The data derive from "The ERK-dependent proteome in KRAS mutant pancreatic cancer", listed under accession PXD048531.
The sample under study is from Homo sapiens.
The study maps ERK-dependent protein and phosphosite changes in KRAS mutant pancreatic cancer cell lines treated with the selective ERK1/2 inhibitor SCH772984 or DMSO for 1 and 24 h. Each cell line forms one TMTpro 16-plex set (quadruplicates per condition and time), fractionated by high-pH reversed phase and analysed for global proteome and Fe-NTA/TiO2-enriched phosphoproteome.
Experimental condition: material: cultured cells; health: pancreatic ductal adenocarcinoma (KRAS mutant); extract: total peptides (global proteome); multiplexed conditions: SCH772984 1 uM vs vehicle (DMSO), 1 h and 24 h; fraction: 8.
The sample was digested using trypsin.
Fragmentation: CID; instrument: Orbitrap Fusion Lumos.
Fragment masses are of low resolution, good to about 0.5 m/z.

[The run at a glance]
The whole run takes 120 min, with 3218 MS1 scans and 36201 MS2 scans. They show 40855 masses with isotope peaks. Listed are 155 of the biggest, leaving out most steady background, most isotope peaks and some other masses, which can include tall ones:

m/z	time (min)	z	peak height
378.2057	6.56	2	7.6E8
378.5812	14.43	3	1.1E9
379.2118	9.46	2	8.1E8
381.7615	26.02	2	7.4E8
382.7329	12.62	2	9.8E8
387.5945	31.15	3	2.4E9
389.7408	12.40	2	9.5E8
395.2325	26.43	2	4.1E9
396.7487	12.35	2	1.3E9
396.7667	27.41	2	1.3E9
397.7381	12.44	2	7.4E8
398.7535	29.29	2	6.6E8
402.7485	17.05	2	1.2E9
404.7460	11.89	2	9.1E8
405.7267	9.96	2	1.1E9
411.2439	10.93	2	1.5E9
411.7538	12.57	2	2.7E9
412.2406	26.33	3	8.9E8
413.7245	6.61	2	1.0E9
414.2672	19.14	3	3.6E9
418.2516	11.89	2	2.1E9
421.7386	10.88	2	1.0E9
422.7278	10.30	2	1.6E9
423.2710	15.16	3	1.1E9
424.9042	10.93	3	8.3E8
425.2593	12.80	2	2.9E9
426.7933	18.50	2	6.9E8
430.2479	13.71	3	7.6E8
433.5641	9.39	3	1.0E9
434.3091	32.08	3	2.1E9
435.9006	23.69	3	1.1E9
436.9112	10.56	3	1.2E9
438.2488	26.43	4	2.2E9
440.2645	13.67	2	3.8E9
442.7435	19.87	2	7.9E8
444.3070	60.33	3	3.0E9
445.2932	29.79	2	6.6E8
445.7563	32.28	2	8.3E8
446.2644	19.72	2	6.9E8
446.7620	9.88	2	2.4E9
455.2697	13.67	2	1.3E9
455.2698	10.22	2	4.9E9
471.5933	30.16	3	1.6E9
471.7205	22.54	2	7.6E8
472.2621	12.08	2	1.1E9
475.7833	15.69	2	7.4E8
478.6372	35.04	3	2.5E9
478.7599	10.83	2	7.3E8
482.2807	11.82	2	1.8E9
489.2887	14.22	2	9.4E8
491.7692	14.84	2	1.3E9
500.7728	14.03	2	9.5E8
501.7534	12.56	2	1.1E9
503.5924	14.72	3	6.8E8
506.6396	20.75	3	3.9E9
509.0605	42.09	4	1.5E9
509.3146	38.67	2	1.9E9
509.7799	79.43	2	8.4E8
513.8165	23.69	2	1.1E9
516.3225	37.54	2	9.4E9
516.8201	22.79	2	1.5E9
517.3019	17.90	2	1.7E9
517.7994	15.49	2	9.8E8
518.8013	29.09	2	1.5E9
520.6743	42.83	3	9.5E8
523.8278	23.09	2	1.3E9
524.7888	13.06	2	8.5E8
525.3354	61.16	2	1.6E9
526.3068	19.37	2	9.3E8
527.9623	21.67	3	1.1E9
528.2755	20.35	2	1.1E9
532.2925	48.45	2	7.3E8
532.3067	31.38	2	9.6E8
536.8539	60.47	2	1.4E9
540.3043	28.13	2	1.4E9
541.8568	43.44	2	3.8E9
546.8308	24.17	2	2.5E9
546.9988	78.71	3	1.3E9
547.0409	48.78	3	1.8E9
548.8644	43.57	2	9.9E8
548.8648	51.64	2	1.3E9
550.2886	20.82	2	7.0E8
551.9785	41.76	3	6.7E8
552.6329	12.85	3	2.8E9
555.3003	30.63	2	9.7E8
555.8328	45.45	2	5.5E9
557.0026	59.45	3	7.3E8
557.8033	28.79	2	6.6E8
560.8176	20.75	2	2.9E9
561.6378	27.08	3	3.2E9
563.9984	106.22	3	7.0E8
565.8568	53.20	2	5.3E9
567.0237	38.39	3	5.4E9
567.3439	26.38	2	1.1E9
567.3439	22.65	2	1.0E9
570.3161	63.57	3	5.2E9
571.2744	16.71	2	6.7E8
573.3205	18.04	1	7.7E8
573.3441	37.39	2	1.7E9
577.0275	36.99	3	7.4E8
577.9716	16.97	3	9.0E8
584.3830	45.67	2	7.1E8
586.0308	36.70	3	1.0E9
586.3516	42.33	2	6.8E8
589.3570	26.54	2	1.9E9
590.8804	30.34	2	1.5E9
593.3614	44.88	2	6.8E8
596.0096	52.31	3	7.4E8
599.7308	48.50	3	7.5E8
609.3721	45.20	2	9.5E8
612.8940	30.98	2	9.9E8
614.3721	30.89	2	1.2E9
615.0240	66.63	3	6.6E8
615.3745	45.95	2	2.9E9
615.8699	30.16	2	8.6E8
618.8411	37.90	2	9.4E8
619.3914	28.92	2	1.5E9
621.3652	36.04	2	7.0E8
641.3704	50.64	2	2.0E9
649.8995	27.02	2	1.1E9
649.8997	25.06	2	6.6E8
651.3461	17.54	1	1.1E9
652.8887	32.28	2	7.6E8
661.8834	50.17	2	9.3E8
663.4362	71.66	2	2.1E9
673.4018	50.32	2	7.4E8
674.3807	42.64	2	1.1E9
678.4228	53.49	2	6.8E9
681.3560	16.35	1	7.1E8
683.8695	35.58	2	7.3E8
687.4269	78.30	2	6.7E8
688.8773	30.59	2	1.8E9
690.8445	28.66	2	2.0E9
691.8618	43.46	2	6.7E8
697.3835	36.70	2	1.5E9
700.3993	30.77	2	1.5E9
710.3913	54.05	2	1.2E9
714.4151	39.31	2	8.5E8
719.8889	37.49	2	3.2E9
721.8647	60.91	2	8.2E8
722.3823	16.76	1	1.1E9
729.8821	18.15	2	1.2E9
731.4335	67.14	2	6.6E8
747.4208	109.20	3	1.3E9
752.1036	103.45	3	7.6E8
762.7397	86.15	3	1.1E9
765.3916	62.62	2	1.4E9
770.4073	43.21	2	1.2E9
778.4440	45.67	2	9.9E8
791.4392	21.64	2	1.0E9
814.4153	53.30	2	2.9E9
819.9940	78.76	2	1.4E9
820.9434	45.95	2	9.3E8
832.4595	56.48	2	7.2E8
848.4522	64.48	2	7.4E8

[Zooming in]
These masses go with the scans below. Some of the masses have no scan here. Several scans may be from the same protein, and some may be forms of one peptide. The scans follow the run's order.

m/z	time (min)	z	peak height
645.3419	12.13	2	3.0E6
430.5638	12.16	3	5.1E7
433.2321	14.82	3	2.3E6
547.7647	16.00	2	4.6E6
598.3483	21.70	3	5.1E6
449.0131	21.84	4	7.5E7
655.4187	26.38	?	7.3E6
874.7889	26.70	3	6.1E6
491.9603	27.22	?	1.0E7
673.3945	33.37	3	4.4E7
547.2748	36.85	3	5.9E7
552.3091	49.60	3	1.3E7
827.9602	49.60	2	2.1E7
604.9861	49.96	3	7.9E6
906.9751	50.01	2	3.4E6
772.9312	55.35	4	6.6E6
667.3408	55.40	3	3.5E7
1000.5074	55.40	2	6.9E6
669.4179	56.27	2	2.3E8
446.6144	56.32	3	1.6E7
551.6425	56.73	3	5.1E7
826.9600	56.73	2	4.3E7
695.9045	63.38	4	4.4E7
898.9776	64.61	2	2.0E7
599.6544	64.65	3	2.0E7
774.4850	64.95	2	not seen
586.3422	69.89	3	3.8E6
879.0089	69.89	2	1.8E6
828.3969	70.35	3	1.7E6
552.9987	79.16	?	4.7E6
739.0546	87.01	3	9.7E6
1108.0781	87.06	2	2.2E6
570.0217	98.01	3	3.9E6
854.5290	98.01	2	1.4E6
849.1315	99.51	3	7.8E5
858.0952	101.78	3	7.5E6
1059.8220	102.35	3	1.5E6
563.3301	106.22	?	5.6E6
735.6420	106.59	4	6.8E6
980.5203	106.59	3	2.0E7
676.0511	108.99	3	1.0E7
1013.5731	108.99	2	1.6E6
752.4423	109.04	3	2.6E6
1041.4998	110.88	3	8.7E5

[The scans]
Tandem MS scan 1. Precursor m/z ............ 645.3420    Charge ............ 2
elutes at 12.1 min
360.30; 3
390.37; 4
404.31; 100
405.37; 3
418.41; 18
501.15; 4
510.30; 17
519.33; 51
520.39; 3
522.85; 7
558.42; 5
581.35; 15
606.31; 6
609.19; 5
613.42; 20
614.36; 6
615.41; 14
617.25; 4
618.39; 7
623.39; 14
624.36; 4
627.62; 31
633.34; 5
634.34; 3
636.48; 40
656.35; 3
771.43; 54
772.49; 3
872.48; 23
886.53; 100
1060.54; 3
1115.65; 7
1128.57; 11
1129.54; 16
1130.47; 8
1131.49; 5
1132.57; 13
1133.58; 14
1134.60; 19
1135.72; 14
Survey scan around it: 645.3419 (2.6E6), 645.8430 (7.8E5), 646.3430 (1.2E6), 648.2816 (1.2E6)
Best match: (tmtpro)-LTHDDTGAR [firm]
Matched peaks:
404.31  y4
519.33  y5
771.43  y7
872.48  y8
418.41  b1
656.35  b3
886.53  b5
522.85  b7(2+)
1115.65  b8
558.42  b8(2+)
617.25  y6-NH3
390.37  a1
636.48  prec-H2O(2+)
405.37  y4 iso1
520.39  y5 iso1
772.49  y7 iso1

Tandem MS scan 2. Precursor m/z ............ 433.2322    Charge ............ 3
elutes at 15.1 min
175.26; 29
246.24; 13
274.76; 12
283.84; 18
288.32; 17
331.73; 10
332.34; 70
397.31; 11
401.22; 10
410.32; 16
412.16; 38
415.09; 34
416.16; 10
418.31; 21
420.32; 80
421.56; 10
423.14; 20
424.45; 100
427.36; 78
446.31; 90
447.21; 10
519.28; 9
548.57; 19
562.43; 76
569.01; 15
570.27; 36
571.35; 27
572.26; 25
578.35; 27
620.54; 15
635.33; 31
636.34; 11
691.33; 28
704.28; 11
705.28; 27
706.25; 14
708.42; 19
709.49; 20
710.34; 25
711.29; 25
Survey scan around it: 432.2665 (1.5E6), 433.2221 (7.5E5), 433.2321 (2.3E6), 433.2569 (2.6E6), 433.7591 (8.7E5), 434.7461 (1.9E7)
Best match: (tmtpro)-RSDSFPER [fair]
Matched peaks:
175.26  y1
401.22  y3
332.34  b3(2+)
562.43  b7(2+)
274.76  y4(2+) or b2(2+)
548.57  b2 or y4
635.33  y5 or a3
427.36  prec-H2O(3+)

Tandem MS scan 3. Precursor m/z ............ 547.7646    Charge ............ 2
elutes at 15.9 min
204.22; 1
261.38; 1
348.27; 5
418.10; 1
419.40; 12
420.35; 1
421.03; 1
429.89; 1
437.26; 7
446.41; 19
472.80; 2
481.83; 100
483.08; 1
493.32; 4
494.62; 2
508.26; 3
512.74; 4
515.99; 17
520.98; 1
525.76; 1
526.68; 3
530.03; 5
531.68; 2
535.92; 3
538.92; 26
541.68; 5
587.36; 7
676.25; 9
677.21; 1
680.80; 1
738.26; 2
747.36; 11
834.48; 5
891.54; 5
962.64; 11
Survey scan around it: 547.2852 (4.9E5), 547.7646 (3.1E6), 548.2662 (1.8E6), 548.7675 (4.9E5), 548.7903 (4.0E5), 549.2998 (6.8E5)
Best match: (tmtpro)-NPAC(cam)SGAN [firm]
Matched peaks:
348.27  y4
508.26  y5
676.25  y7
419.40  b1
587.36  b3
747.36  b4
834.48  b5
891.54  b6
962.64  b7
538.92  prec-H2O(2+)
420.35  b1 iso1
677.21  y7 iso1

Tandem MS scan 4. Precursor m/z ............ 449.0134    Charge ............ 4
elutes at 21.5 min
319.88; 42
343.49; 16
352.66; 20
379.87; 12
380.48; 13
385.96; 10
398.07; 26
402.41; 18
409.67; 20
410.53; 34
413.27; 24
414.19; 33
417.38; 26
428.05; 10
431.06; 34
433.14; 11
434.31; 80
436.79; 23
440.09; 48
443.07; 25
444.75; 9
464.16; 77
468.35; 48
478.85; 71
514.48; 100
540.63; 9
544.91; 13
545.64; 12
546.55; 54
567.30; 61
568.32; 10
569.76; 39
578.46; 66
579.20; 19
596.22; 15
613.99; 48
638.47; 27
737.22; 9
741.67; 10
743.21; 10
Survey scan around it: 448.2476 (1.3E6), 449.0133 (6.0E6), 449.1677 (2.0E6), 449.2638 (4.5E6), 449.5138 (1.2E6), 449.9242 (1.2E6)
Best match: (tmtpro)-YVAQAHDK(tmtpro)PR [firm]
Matched peaks:
478.85  y5(2+)
514.48  y6(2+)
343.49  y6(3+)
578.46  y7(2+)
613.99  y8(2+)
468.35  b1
567.30  b2
638.47  b3
545.64  b7(2+)
319.88  y5(3+) or b3(2+)
410.53  b5-H2O(2+) or y4(2+)
444.75  prec-H2O(4+)
568.32  b2 iso1

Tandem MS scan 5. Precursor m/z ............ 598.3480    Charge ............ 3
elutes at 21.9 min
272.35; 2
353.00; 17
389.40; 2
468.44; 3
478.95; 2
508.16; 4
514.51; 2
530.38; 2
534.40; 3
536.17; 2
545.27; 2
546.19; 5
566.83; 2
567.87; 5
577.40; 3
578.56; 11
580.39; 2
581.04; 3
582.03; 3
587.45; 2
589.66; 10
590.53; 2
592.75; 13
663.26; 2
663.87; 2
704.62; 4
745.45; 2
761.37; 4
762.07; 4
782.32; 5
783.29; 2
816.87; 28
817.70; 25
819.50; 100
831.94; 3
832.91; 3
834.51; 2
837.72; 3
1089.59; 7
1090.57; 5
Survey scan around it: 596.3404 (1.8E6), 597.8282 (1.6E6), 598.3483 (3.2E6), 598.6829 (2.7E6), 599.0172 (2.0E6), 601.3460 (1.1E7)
Same neutral mass as scan 4, at another charge and at about the same time. Shared peaks include that scan's b1, y6(2+) and y7(2+).
Best match: (tmtpro)-YVAQAHDK(tmtpro)PR [firm]
Matched peaks:
272.35  y2
704.62  y3
353.00  y3(2+)
819.50  y4
514.51  y6(2+)
578.56  y7(2+)
468.44  b1
837.72  b5
1089.59  b7
592.75  prec-H2O(3+)
1090.57  b7 iso1

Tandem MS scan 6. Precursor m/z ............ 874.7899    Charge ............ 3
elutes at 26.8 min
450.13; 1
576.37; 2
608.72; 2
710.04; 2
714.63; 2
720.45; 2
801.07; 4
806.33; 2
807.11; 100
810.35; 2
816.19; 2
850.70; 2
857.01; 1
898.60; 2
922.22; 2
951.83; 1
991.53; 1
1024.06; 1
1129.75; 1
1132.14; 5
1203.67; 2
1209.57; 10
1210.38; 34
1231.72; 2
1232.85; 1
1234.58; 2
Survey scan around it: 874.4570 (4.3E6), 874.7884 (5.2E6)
Best match: no peptide assigned

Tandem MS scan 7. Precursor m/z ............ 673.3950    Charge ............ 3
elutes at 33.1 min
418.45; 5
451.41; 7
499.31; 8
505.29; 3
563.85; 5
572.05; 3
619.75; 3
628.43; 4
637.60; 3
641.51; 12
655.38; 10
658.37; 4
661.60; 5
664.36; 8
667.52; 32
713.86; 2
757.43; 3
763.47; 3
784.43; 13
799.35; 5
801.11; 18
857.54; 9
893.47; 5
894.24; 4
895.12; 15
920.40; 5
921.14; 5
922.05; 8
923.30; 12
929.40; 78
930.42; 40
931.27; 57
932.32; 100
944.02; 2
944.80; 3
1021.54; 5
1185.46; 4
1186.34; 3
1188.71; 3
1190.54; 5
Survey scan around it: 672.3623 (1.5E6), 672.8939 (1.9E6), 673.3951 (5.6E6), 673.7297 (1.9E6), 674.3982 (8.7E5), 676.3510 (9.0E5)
Best match: (tmtpro)-LSSGNEENK(tmtpro)K(tmtpro) [firm]
Matched peaks:
451.41  y1
628.43  y5(2+)
757.43  y8(2+)
801.11  y9(2+)
418.45  b1
505.29  b2
763.47  b5
1021.54  b7
784.43  b9(2+)
499.31  y3(2+) or y8-H2O(3+)
667.52  prec-H2O(3+)

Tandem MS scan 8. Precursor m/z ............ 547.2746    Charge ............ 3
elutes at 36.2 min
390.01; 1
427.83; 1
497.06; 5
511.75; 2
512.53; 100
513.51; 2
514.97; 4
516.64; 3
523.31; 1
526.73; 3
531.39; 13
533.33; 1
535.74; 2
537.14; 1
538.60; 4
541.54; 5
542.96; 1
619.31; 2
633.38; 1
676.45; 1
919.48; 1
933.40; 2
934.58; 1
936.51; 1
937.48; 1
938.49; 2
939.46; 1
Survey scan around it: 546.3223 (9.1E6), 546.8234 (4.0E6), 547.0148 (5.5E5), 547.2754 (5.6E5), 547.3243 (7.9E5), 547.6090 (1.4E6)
Best match: no peptide assigned

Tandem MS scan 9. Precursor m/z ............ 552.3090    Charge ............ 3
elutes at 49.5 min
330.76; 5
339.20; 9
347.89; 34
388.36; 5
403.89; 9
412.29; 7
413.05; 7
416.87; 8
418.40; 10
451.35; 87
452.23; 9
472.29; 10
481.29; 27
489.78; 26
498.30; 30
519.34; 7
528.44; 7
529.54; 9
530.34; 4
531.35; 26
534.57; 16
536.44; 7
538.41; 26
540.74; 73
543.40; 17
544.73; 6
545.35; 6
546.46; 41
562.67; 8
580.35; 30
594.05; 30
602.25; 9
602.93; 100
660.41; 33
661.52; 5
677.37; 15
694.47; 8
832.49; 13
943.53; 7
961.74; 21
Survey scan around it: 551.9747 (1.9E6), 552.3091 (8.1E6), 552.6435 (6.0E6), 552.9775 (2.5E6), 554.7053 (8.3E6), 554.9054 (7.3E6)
Best match: (tmtpro)-IIEN(deam)GENEK(tmtpro) [firm]
Matched peaks:
451.35  y1
580.35  y2
694.47  y3
347.89  y3(2+)
412.29  y4(2+)
498.30  y6(2+)
562.67  y7(2+)
418.40  b1
531.35  b2
660.41  b3
330.76  b3(2+)
388.36  b4(2+)
832.49  b5
416.87  b5(2+)
481.29  b6(2+)
538.41  b7(2+)
602.93  b8(2+)
677.37  y3-NH3
943.53  b6-H2O
472.29  b6-H2O(2+)
529.54  b7-H2O(2+)
594.05  b8-H2O(2+)
546.46  prec-H2O(3+)
452.23  y1 iso1
661.52  b3 iso1

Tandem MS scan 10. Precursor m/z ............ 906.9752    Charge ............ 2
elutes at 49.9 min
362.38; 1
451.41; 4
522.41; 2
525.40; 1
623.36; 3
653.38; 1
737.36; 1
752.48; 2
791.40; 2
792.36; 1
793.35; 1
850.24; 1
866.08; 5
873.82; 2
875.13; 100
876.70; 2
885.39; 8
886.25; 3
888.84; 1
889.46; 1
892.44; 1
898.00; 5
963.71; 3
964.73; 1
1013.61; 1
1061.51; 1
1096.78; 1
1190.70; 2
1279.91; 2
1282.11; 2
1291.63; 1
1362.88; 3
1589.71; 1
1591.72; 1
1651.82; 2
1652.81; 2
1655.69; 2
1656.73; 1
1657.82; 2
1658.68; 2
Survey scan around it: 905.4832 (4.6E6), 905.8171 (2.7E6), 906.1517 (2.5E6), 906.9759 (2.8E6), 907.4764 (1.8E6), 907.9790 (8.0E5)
Best match: (tmtpro)-GYQM(ox)NFETAK(tmtpro) [good]
Matched peaks:
451.41  y1
522.41  y2
623.36  y3
752.48  y4
653.38  b3
1061.51  b6
1190.70  b7
1291.63  b8
898.00  prec-H2O(2+)

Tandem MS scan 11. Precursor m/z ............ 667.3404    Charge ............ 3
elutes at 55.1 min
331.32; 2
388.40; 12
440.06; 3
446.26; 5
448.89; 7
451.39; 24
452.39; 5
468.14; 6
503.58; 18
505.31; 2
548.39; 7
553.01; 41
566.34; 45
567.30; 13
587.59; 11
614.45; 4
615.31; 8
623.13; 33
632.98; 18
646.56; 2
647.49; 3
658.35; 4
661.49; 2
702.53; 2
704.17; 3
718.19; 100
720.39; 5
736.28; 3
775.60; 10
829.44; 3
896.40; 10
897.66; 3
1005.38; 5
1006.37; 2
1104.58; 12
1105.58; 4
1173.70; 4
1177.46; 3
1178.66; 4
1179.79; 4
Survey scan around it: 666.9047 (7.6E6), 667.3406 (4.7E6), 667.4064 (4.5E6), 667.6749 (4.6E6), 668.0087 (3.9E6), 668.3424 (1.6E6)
Best match: (tmtpro)-GC(cam)PEDAAVC(cam)AVDK(tmtpro) [good]
Matched peaks:
451.39  y1
566.34  y2
736.28  y4
896.40  y5
448.89  y5(2+)
1005.38  b7
503.58  b7(2+)
1104.58  b8
553.01  b8(2+)
632.98  b9(2+)
718.19  b11(2+)
775.60  b12(2+)
548.39  y2-H2O
647.49  y3-H2O
720.39  a4
661.49  prec-H2O(3+)
452.39  y1 iso1
567.30  y2 iso1
1006.37  b7 iso1
1105.58  b8 iso1

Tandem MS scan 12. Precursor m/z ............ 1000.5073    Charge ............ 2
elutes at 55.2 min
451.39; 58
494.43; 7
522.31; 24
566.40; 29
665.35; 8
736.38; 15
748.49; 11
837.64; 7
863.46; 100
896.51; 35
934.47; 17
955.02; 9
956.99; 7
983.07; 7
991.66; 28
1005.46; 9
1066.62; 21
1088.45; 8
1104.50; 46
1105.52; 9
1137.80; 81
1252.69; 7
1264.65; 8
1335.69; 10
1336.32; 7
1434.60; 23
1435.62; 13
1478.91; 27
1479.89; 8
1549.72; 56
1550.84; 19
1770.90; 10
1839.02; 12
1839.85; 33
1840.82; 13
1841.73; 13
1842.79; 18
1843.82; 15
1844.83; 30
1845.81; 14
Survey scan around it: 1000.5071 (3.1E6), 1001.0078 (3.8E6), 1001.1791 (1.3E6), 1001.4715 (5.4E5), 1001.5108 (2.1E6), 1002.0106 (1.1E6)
Same neutral mass as scan 11, at another charge and at about the same time. The peaks in common include scan 11's b7, b8, y1, y2, y4 and y5.
Best match: (tmtpro)-GC(cam)PEDAAVC(cam)AVDK(tmtpro) [firm]
Matched peaks:
451.39  y1
566.40  y2
665.35  y3
736.38  y4
896.51  y5
1066.62  y7
1137.80  y8
1252.69  y9
1478.91  y11
522.31  b2
748.49  b4
863.46  b5
934.47  b6
1005.46  b7
1104.50  b8
1264.65  b9
1335.69  b10
1434.60  b11
1549.72  b12
494.43  a2
991.66  prec-H2O(2+)
1105.52  b8 iso1
1435.62  b11 iso1
1479.89  y11 iso1
1550.84  b12 iso1

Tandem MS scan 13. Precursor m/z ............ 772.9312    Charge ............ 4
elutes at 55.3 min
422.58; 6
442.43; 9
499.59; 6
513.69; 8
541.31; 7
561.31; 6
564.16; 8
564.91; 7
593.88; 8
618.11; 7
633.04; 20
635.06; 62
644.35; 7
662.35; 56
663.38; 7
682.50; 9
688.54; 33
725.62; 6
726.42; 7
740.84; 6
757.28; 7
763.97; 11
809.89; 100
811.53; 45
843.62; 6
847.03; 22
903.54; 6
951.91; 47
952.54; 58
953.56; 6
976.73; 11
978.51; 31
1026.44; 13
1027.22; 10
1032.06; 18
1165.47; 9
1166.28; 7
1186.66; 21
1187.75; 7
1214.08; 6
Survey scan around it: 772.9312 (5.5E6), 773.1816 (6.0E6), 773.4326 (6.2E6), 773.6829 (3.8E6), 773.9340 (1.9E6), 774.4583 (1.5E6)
Best match: (tmtpro)-QQTPPGLC(cam)PLAGNSVHEDK(tmtpro)K(tmtpro) [firm]
Matched peaks:
442.43  y2(2+)
564.16  y4(2+)
633.04  y5(2+)
847.03  y10(2+)
903.54  y11(2+)
952.54  y12(2+)
635.06  y12(3+)
1032.06  y13(2+)
688.54  y13(3+)
1165.47  y16(2+)
1214.08  y17(2+)
809.89  y17(3+)
843.62  y18(3+)
561.31  b2
662.35  b3
1026.44  b7
1186.66  b8
644.35  b3-H2O
682.50  y6(2+) or y13-H2O(3+)
663.38  b3 iso1
1187.75  b8 iso1

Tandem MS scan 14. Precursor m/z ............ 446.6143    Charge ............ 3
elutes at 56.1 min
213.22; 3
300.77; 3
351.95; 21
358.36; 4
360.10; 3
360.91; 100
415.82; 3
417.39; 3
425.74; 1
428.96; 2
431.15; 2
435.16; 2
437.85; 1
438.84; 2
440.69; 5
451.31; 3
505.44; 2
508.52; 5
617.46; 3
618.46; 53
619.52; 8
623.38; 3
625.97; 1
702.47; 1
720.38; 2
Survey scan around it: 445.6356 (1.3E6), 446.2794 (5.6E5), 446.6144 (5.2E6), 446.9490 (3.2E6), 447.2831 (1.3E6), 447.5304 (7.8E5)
Best match: (tmtpro)-VTLPDGK(tmtpro) [good]
Matched peaks:
451.31  y1
508.52  y2
623.38  y3
360.91  y4(2+)
417.39  y5(2+)
618.46  b3
358.36  b4(2+)
415.82  b5(2+)
351.95  y4-H2O(2+)
440.69  prec-H2O(3+)
619.52  b3 iso1

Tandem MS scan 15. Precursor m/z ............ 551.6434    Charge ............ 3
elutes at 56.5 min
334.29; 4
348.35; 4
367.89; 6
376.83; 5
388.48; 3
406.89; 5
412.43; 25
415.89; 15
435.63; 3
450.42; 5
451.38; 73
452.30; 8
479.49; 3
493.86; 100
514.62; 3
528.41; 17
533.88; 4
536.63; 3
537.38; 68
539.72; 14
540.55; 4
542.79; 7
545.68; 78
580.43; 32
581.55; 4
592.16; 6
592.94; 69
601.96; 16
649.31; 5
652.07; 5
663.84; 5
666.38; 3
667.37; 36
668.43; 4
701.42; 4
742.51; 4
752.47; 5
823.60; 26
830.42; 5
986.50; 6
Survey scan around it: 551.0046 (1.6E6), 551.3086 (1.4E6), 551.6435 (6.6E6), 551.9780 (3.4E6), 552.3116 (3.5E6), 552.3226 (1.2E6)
Best match: (tmtpro)-AGFTAAYSEK(tmtpro) [firm]
Matched peaks:
451.38  y1
667.37  y3
334.29  y3(2+)
830.42  y4
415.89  y4(2+)
752.47  b5
376.83  b5(2+)
823.60  b6
412.43  b6(2+)
986.50  b7
493.86  b7(2+)
592.94  b9-H2O(2+)
348.35  a1
528.41  b8-H2O(2+) or y7-H2O(2+)
537.38  y7(2+) or b8(2+)
580.43  y2 or b3
601.96  b9(2+) or y8-H2O(2+)
545.68  prec-H2O(3+)
452.30  y1 iso1
668.43  y3 iso1

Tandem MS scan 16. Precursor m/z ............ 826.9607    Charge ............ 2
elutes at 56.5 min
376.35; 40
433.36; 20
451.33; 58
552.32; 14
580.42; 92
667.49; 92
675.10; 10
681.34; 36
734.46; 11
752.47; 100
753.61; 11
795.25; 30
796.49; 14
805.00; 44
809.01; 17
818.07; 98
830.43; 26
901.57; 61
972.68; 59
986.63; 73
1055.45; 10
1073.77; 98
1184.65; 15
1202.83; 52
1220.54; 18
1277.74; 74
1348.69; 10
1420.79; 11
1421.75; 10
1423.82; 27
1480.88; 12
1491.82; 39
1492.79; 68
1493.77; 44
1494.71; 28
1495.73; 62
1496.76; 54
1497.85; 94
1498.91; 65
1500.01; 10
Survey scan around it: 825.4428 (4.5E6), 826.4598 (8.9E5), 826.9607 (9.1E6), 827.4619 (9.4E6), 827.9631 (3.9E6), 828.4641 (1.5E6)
Same neutral mass as scan 15, at another charge and at about the same time. The peaks in common include scan 15's b5, b7, y3 and y4.
Best match: (tmtpro)-AGFTAAYSEK(tmtpro) [firm]
Matched peaks:
667.49  y3
830.43  y4
901.57  y5
972.68  y6
1073.77  y7
1220.54  y8
1277.74  y9
376.35  b1
433.36  b2
681.34  b4
752.47  b5
986.63  b7
734.46  b5-H2O
1184.65  b9-H2O
552.32  a3
451.33  y1 or y5(2+)
580.42  y2 or b3
818.07  prec-H2O(2+)
753.61  b5 iso1

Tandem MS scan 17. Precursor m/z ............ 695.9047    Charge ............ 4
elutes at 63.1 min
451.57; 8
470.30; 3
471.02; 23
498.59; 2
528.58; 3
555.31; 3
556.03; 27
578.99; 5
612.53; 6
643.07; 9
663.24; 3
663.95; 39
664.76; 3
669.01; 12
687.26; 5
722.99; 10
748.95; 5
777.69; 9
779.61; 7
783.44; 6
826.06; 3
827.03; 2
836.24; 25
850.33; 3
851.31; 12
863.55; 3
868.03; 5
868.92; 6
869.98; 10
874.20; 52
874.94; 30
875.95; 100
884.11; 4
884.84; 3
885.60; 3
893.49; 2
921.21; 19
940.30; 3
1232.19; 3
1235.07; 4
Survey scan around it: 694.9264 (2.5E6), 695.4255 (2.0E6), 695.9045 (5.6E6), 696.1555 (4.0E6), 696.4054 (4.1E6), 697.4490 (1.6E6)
Best match: (tmtpro)-EK(tmtpro)EDLLC(cam)GATDGK(tmtpro)K(tmtpro) [firm]
Matched peaks:
471.02  y3(2+)
528.58  y4(2+)
578.99  y5(2+)
643.07  y7(2+)
722.99  y8(2+)
779.61  y9(2+)
836.24  y10(2+)
893.49  y11(2+)
556.03  b4(2+)
612.53  b5(2+)
669.01  b6(2+)
748.95  b7(2+)
863.55  b10(2+)
921.21  b11(2+)
777.69  b8(2+) or b13(3+)

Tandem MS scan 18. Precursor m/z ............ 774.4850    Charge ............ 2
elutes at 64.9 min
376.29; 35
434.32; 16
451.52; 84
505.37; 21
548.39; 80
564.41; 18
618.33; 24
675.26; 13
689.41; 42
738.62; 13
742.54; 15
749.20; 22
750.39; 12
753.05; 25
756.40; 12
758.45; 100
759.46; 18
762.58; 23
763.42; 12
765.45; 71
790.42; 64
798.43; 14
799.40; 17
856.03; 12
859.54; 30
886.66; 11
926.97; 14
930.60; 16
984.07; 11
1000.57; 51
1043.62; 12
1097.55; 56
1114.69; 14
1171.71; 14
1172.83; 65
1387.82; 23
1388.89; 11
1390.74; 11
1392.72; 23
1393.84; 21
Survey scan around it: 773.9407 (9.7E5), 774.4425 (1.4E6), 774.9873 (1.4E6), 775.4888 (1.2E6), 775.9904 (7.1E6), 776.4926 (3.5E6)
Best match: (tmtpro)-EALATPLPK(tmtpro) [firm]
Matched peaks:
548.39  y2
758.45  y4
859.54  y5
930.60  y6
1043.62  y7
1114.69  y8
505.37  b2
618.33  b3
689.41  b4
790.42  b5
1000.57  b7
1097.55  b8
434.32  b1 or y1-NH3
765.45  prec-H2O(2+)
759.46  y4 iso1

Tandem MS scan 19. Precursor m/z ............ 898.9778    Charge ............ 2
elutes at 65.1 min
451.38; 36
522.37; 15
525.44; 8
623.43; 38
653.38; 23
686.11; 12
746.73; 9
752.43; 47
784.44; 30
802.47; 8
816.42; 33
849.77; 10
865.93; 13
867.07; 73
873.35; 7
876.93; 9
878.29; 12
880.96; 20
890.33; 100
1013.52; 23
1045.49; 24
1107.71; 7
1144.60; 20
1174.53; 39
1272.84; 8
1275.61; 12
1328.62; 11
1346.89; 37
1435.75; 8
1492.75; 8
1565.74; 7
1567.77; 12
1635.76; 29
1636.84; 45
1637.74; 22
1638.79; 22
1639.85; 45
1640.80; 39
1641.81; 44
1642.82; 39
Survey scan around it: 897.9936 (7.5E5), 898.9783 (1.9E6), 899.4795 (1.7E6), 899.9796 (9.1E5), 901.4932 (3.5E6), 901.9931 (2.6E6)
Compared with scan 10, this peptide measures about 15.99 Da lighter. The peaks in common include scan 10's b3, y1, y2, y3 and y4. Shifted by that mass: that scan's b6 to 1045.49, b7 to 1174.53, b8 to 1275.61.
Best match: (tmtpro)-GYQMNFETAK(tmtpro) [firm]
Matched peaks:
451.38  y1
522.37  y2
623.43  y3
752.43  y4
1013.52  y6
1144.60  y7
1272.84  y8
1435.75  y9
525.44  b2
653.38  b3
784.44  b4
1045.49  b6
1174.53  b7
1275.61  b8
1328.62  b9-H2O
890.33  prec-H2O(2+)

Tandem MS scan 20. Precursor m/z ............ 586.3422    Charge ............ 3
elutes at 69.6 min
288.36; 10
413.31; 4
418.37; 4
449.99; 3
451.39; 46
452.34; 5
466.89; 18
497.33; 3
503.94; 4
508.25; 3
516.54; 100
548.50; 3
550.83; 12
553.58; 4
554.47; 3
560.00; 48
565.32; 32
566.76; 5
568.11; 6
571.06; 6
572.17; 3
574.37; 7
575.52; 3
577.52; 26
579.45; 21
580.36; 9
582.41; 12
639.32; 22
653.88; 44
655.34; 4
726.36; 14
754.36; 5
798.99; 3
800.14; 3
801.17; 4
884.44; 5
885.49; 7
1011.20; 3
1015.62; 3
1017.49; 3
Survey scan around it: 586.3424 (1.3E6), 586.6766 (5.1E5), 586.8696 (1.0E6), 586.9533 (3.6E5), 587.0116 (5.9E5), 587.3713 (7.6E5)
Best match: (tmtpro)-QGDTILVSGMK(tmtpro) [firm]
Matched peaks:
451.39  y1
582.41  y2
639.32  y3
726.36  y4
413.31  y5(2+)
466.89  b6(2+)
516.54  b7(2+)
560.00  b8(2+)
653.88  b10(2+)
565.32  y2-NH3
550.83  b8-H2O(2+)
579.45  b9-H2O(2+)
452.34  y1 iso1

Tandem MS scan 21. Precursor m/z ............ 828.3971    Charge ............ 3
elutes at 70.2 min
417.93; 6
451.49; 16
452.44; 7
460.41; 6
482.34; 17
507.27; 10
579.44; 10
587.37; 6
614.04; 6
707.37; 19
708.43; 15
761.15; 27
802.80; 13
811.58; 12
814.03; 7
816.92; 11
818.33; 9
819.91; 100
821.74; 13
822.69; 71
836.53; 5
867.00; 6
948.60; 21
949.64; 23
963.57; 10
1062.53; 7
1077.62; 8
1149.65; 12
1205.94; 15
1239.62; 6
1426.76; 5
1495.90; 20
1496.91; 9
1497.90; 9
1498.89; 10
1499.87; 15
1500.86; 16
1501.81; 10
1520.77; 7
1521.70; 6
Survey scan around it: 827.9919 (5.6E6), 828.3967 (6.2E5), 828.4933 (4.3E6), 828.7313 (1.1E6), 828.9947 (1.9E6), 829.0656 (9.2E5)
Best match: (tmtpro)-FSWHTPLAC(cam)EQATEC(cam)SVR [good]
Matched peaks:
1239.62  y10
1520.77  y13
761.15  y13(2+)
811.58  y14(2+)
963.57  b5
482.34  b5(2+)
867.00  b12(2+)
707.37  b3-H2O
1521.70  y13 iso1

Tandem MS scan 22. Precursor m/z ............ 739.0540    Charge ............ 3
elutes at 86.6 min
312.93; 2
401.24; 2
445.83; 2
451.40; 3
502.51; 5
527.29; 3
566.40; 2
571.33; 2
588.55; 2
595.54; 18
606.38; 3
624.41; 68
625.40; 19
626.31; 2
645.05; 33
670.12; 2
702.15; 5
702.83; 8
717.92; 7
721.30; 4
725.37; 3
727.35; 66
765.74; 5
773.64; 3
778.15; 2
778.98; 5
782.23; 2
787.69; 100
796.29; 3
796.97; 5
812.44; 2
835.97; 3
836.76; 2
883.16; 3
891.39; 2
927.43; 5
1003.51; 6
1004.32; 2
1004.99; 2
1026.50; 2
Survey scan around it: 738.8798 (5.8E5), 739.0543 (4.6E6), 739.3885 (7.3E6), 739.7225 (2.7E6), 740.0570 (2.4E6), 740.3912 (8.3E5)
Best match: (tmtpro)-TC(cam)PVQLWVDSTPPPGTR [firm]
Matched peaks:
527.29  y5
624.41  y6
725.37  y7
812.44  y8
927.43  y9
1026.50  y10
727.35  y13(2+)
1003.51  b6
595.54  b7(2+)
645.05  b8(2+)
702.83  b9(2+)
796.29  b11(2+)
606.38  y6-H2O
787.69  b11-H2O(2+)
835.97  b12-H2O(2+)
625.40  y6 iso1
1004.32  b6 iso1

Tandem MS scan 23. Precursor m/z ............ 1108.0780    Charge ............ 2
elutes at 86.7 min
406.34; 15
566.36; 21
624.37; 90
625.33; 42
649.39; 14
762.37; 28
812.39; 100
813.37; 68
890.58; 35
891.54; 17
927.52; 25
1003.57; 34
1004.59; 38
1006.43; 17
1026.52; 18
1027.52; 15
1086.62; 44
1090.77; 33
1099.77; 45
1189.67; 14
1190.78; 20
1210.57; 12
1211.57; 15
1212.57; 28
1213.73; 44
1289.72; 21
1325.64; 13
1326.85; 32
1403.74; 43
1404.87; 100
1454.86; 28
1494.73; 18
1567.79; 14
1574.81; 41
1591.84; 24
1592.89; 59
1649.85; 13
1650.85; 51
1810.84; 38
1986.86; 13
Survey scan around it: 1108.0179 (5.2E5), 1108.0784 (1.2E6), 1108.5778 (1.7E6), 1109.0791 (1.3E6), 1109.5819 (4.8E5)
The same neutral mass as scan 22, at another charge and at about the same time. Shared peaks include that scan's b6, y6, y8, y9 and y10.
Best match: (tmtpro)-TC(cam)PVQLWVDSTPPPGTR [firm]
Matched peaks:
624.37  y6
812.39  y8
927.52  y9
1026.52  y10
1212.57  y11
1325.64  y12
1649.85  y15
406.34  b1
566.36  b2
762.37  b4
890.58  b5
1003.57  b6
1189.67  b7
1403.74  b9
1591.84  b11
1574.81  b11-NH3
625.33  y6 iso1
813.37  y8 iso1
891.54  b5 iso1
1027.52  y10 iso1

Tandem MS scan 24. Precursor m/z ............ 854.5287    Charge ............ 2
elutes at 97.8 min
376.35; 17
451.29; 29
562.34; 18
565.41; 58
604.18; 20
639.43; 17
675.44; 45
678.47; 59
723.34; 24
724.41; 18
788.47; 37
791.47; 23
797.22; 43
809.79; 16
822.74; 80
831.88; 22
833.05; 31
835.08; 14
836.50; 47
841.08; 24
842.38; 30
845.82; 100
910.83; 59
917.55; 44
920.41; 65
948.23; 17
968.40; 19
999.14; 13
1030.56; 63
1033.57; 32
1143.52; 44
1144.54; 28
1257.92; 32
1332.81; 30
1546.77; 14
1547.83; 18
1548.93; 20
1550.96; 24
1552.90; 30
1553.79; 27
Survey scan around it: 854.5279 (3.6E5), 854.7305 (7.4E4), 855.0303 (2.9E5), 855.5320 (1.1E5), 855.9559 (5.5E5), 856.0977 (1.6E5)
Best match: (tmtpro)-AGEIIEIINK(tmtpro) [firm]
Matched peaks:
451.29  y1
565.41  y2
678.47  y3
791.47  y4
920.41  y5
1033.57  y6
1332.81  y9
376.35  b1
562.34  b3
675.44  b4
788.47  b5
917.55  b6
1030.56  b7
845.82  prec-H2O(2+)

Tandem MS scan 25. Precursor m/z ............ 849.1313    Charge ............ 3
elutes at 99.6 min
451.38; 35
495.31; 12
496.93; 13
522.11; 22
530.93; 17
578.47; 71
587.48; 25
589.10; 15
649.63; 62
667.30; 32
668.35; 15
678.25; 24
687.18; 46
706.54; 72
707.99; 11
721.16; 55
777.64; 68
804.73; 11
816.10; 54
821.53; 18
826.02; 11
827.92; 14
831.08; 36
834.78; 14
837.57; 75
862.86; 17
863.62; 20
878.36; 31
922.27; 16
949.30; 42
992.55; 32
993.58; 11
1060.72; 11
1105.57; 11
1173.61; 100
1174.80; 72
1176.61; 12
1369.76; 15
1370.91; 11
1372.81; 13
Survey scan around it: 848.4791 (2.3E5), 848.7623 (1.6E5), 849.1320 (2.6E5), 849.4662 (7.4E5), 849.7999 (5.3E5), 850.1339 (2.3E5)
Best match: (tmtpro)-NTFYETLPVAINGN(deam)GPTK(tmtpro) [firm]
Matched peaks:
451.38  y1
649.63  y3
706.54  y4
821.53  y5
878.36  y6
992.55  y7
496.93  y7(2+)
1105.57  y8
1176.61  y9
589.10  y9(2+)
1372.81  y11
687.18  y11(2+)
667.30  b3
530.93  b6(2+)
1173.61  b7
587.48  b7(2+)
1369.76  b9
721.16  b10(2+)
777.64  b11(2+)
834.78  b12(2+)
862.86  b13(2+)
949.30  b15(2+)
668.35  b3 iso1
993.58  y7 iso1
1174.80  b7 iso1
1370.91  b9 iso1

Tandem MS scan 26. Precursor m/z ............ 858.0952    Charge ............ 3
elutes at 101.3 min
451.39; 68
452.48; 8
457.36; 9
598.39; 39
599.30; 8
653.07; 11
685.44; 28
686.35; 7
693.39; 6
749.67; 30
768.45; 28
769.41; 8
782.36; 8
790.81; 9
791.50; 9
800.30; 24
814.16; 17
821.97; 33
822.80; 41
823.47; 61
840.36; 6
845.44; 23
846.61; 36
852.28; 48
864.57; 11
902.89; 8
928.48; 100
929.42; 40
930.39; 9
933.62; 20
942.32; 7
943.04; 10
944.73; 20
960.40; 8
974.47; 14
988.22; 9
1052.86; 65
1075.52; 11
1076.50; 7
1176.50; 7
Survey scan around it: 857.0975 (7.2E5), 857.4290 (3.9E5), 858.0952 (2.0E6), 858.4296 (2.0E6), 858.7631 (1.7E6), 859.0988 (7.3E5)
Best match: (tmtpro)-TQYAC(cam)PPFDLTEC(cam)SFK(tmtpro) [firm]
Matched peaks:
451.39  y1
598.39  y2
685.44  y3
845.44  y4
974.47  y5
1075.52  y6
822.80  y11(2+)
902.89  y12(2+)
768.45  b4
928.48  b5
749.67  b10(2+)
800.30  b11(2+)
864.57  b12(2+)
944.73  b13(2+)
988.22  b14(2+)
814.16  y11-H2O(2+)
790.81  b11-H2O(2+)
852.28  prec-H2O(3+)
452.48  y1 iso1
599.30  y2 iso1
686.35  y3 iso1
769.41  b4 iso1
929.42  b5 iso1
1076.50  y6 iso1

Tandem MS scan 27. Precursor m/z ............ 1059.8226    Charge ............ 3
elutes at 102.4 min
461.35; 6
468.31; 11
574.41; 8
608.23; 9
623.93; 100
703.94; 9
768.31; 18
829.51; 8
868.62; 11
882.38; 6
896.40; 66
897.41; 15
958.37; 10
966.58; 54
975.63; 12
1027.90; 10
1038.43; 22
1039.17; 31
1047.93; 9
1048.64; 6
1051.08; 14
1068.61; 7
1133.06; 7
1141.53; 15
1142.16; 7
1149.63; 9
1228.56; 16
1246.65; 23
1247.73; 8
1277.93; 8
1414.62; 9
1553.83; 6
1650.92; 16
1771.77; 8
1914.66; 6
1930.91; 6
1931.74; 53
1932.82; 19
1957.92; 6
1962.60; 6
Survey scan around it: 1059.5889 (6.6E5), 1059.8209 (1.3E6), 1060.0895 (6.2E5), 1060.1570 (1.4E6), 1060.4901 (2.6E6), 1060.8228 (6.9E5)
Best match: (tmtpro)-GLVYMSIC(cam)GENENC(cam)PPGVGAC(cam)FGQTR [good]
Matched peaks:
461.35  y4
608.23  y5
768.31  y6
896.40  y8
1149.63  y11
1246.65  y12
623.93  y12(2+)
703.94  y13(2+)
882.38  y16(2+)
975.63  y18(2+)
574.41  b3
868.62  b5
1068.61  b7
1414.62  b10
829.51  b12(2+)
1771.77  b13
1931.74  b14
966.58  b14(2+)
1141.53  b18(2+)
1228.56  b8 or y12-H2O
897.41  y8 iso1
1247.73  y12 iso1
1932.82  b14 iso1

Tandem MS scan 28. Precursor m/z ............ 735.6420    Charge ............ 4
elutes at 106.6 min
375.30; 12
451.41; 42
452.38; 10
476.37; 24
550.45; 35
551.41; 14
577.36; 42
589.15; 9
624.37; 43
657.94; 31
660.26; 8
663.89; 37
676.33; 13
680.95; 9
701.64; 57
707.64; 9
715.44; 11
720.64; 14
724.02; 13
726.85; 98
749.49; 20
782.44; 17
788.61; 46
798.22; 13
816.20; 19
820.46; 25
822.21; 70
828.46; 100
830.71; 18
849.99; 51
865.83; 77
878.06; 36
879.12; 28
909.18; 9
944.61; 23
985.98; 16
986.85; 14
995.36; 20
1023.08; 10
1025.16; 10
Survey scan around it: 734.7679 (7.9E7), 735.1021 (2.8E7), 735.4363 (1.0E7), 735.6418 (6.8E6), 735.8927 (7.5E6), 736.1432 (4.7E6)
Best match: (tmtpro)-LTTPTYGDLNHLVSATMSGVTTSLR [good]
Matched peaks:
375.30  y3
476.37  y4
577.36  y5
676.33  y6
820.46  y8
816.20  b12(2+)
865.83  b13(2+)
909.18  b14(2+)
944.61  b15(2+)
995.36  b16(2+)
715.44  y7-H2O

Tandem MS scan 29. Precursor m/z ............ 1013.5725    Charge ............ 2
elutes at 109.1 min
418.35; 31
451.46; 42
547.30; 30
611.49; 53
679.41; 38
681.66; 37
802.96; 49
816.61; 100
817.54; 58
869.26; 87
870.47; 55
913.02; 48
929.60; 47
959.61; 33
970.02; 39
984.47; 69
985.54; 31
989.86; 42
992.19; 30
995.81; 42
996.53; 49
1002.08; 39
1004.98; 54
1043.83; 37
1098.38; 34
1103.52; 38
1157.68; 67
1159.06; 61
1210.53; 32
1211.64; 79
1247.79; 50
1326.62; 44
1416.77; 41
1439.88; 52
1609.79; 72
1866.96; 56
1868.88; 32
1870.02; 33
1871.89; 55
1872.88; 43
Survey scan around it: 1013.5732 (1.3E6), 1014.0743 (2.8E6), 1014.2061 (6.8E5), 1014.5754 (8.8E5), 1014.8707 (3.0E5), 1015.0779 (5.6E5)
Best match: (tmtpro)-LGILDLLDEEC(cam)K(tmtpro) [firm]
Matched peaks:
451.46  y1
611.49  y2
869.26  y4
984.47  y5
1210.53  y7
418.35  b1
816.61  b5
929.60  b6
1157.68  b8
1004.98  prec-H2O(2+)
817.54  b5 iso1
985.54  y5 iso1

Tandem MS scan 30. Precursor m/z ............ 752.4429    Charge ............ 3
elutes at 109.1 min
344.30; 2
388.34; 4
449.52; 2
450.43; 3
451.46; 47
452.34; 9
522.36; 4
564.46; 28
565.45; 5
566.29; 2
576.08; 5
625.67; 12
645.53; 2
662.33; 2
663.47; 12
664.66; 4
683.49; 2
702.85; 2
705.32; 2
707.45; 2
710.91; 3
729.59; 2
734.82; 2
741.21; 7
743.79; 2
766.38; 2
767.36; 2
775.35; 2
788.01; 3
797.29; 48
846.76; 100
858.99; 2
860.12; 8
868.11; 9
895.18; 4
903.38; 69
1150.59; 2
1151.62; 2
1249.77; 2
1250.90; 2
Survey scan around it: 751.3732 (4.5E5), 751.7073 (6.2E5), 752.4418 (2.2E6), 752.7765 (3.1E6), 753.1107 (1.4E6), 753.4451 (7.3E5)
Best match: (tmtpro)-IFQTLN(deam)GAVDEVVLK(tmtpro) [fair]
Matched peaks:
451.46  y1
564.46  y2
663.47  y3
565.45  b2
1150.59  b8
576.08  b8(2+)
1249.77  b9
625.67  b9(2+)
797.29  b12(2+)
846.76  b13(2+)
903.38  b14(2+)
645.53  y3-H2O
788.01  b12-H2O(2+)
452.34  y1 iso1
566.29  b2 iso1
664.66  y3 iso1
1151.62  b8 iso1
1250.90  b9 iso1

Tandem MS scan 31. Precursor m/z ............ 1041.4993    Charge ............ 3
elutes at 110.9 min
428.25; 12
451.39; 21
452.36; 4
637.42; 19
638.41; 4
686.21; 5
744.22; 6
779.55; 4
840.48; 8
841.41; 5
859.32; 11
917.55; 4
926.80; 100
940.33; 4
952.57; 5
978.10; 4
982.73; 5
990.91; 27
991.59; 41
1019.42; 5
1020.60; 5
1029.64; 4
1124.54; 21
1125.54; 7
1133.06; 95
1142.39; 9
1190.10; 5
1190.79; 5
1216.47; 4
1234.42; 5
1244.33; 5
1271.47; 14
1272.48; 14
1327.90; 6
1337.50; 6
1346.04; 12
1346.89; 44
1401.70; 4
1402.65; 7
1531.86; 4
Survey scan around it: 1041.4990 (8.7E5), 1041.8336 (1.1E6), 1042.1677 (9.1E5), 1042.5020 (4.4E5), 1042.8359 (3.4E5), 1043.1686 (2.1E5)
Best match: (ac)-MEEPQSDPSVEPPLSQETFSDLWK(tmtpro) [good]
Matched peaks:
451.39  y1
637.42  y2
952.57  y5
926.80  y13(2+)
990.91  y14(2+)
1133.06  y17(2+)
1190.10  y18(2+)
1346.04  y21(2+)
744.22  b6
859.32  b7
1142.39  b10
1271.47  b11
917.55  y13-H2O(2+)
1401.70  y22-H2O(2+)
1124.54  b10-H2O or y17-NH3(2+)
452.36  y1 iso1
638.41  y2 iso1
1272.48  b11 iso1

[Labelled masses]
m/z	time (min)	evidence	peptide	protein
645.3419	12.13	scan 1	(tmtpro)-LTHDDTGAR	PITRM1
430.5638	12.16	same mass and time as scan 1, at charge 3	(tmtpro)-LTHDDTGAR	PITRM1
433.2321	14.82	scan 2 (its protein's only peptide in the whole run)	(tmtpro)-RSDSFPER (uncertain)	NELFE, if the peptide is right (rests on one peptide)
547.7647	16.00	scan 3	(tmtpro)-NPAC(cam)SGAN	IGF2R
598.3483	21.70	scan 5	(tmtpro)-YVAQAHDK(tmtpro)PR	TRAP1
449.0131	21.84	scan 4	(tmtpro)-YVAQAHDK(tmtpro)PR	TRAP1
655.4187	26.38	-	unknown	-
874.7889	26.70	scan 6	unknown	-
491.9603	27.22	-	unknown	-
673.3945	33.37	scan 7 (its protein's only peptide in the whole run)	(tmtpro)-LSSGNEENK(tmtpro)K(tmtpro)	CHORDC1 (rests on one peptide)
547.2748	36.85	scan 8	unknown	-
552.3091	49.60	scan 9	(tmtpro)-IIEN(deam)GENEK(tmtpro)	REXO2
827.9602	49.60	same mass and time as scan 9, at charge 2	(tmtpro)-IIEN(deam)GENEK(tmtpro)	REXO2
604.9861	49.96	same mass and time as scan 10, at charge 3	(tmtpro)-GYQM(ox)NFETAK(tmtpro)	VDAC1
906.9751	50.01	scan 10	(tmtpro)-GYQM(ox)NFETAK(tmtpro)	VDAC1
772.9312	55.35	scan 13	(tmtpro)-QQTPPGLC(cam)PLAGNSVHEDK(tmtpro)K(tmtpro)	REXO2
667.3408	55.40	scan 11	(tmtpro)-GC(cam)PEDAAVC(cam)AVDK(tmtpro)	IGF2R
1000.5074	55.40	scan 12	(tmtpro)-GC(cam)PEDAAVC(cam)AVDK(tmtpro)	IGF2R
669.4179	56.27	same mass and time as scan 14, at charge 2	(tmtpro)-VTLPDGK(tmtpro)	TARS1
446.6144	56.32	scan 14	(tmtpro)-VTLPDGK(tmtpro)	TARS1
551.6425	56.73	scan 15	(tmtpro)-AGFTAAYSEK(tmtpro)	IGF2R
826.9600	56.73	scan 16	(tmtpro)-AGFTAAYSEK(tmtpro)	IGF2R
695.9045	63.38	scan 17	(tmtpro)-EK(tmtpro)EDLLC(cam)GATDGK(tmtpro)K(tmtpro)	IGF2R
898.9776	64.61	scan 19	(tmtpro)-GYQMNFETAK(tmtpro)	VDAC1
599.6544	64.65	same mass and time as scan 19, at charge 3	(tmtpro)-GYQMNFETAK(tmtpro)	VDAC1
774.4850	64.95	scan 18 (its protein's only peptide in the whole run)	(tmtpro)-EALATPLPK(tmtpro)	C7orf25 (rests on one peptide)
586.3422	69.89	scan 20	(tmtpro)-QGDTILVSGMK(tmtpro)	NUP210
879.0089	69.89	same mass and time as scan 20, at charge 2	(tmtpro)-QGDTILVSGMK(tmtpro)	NUP210
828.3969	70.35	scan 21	(tmtpro)-FSWHTPLAC(cam)EQATEC(cam)SVR	IGF2R
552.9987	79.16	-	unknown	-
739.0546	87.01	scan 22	(tmtpro)-TC(cam)PVQLWVDSTPPPGTR	TP53
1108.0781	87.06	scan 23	(tmtpro)-TC(cam)PVQLWVDSTPPPGTR	TP53
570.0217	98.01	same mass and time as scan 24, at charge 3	(tmtpro)-AGEIIEIINK(tmtpro)	NME7
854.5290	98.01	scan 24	(tmtpro)-AGEIIEIINK(tmtpro)	NME7
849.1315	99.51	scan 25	(tmtpro)-NTFYETLPVAINGN(deam)GPTK(tmtpro)	PLOD2
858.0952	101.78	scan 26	(tmtpro)-TQYAC(cam)PPFDLTEC(cam)SFK(tmtpro)	IGF2R
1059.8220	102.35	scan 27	(tmtpro)-GLVYMSIC(cam)GENENC(cam)PPGVGAC(cam)FGQTR	IGF2R
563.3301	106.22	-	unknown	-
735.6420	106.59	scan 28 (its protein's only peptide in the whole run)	(tmtpro)-LTTPTYGDLNHLVSATMSGVTTSLR	TUBB6 (rests on one peptide)
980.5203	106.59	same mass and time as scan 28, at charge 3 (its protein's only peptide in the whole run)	(tmtpro)-LTTPTYGDLNHLVSATMSGVTTSLR	TUBB6 (rests on one peptide)
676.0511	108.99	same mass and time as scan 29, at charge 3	(tmtpro)-LGILDLLDEEC(cam)K(tmtpro)	MYO5A (or a close relative)
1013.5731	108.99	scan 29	(tmtpro)-LGILDLLDEEC(cam)K(tmtpro)	MYO5A (or a close relative)
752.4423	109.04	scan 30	(tmtpro)-IFQTLN(deam)GAVDEVVLK(tmtpro) (uncertain)	PLOD2, if the peptide is right
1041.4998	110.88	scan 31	(ac)-MEEPQSDPSVEPPLSQETFSDLWK(tmtpro)	TP53

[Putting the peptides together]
- Scans 3, 11, 12, 15, 16, 17, 21, 26 and 27: 7 peptides of Cation-independent mannose-6-phosphate receptor (IGF2R, P11717). These scans cover residues 469-482, 530-542, 1357-1372, 1536-1571, 1638-1655 and 2185-2192 of its 2491 residues.
- Scans 9 and 13: 2 peptides of Oligoribonuclease, mitochondrial (REXO2, Q9Y3B8). These scans cover residues 130-149 and 226-234 of its 237 residues.
- Scans 22, 23 and 31: 2 peptides of Cellular tumor antigen p53 (TP53, P04637). These scans cover residues 1-24 and 140-156 of its 393 residues.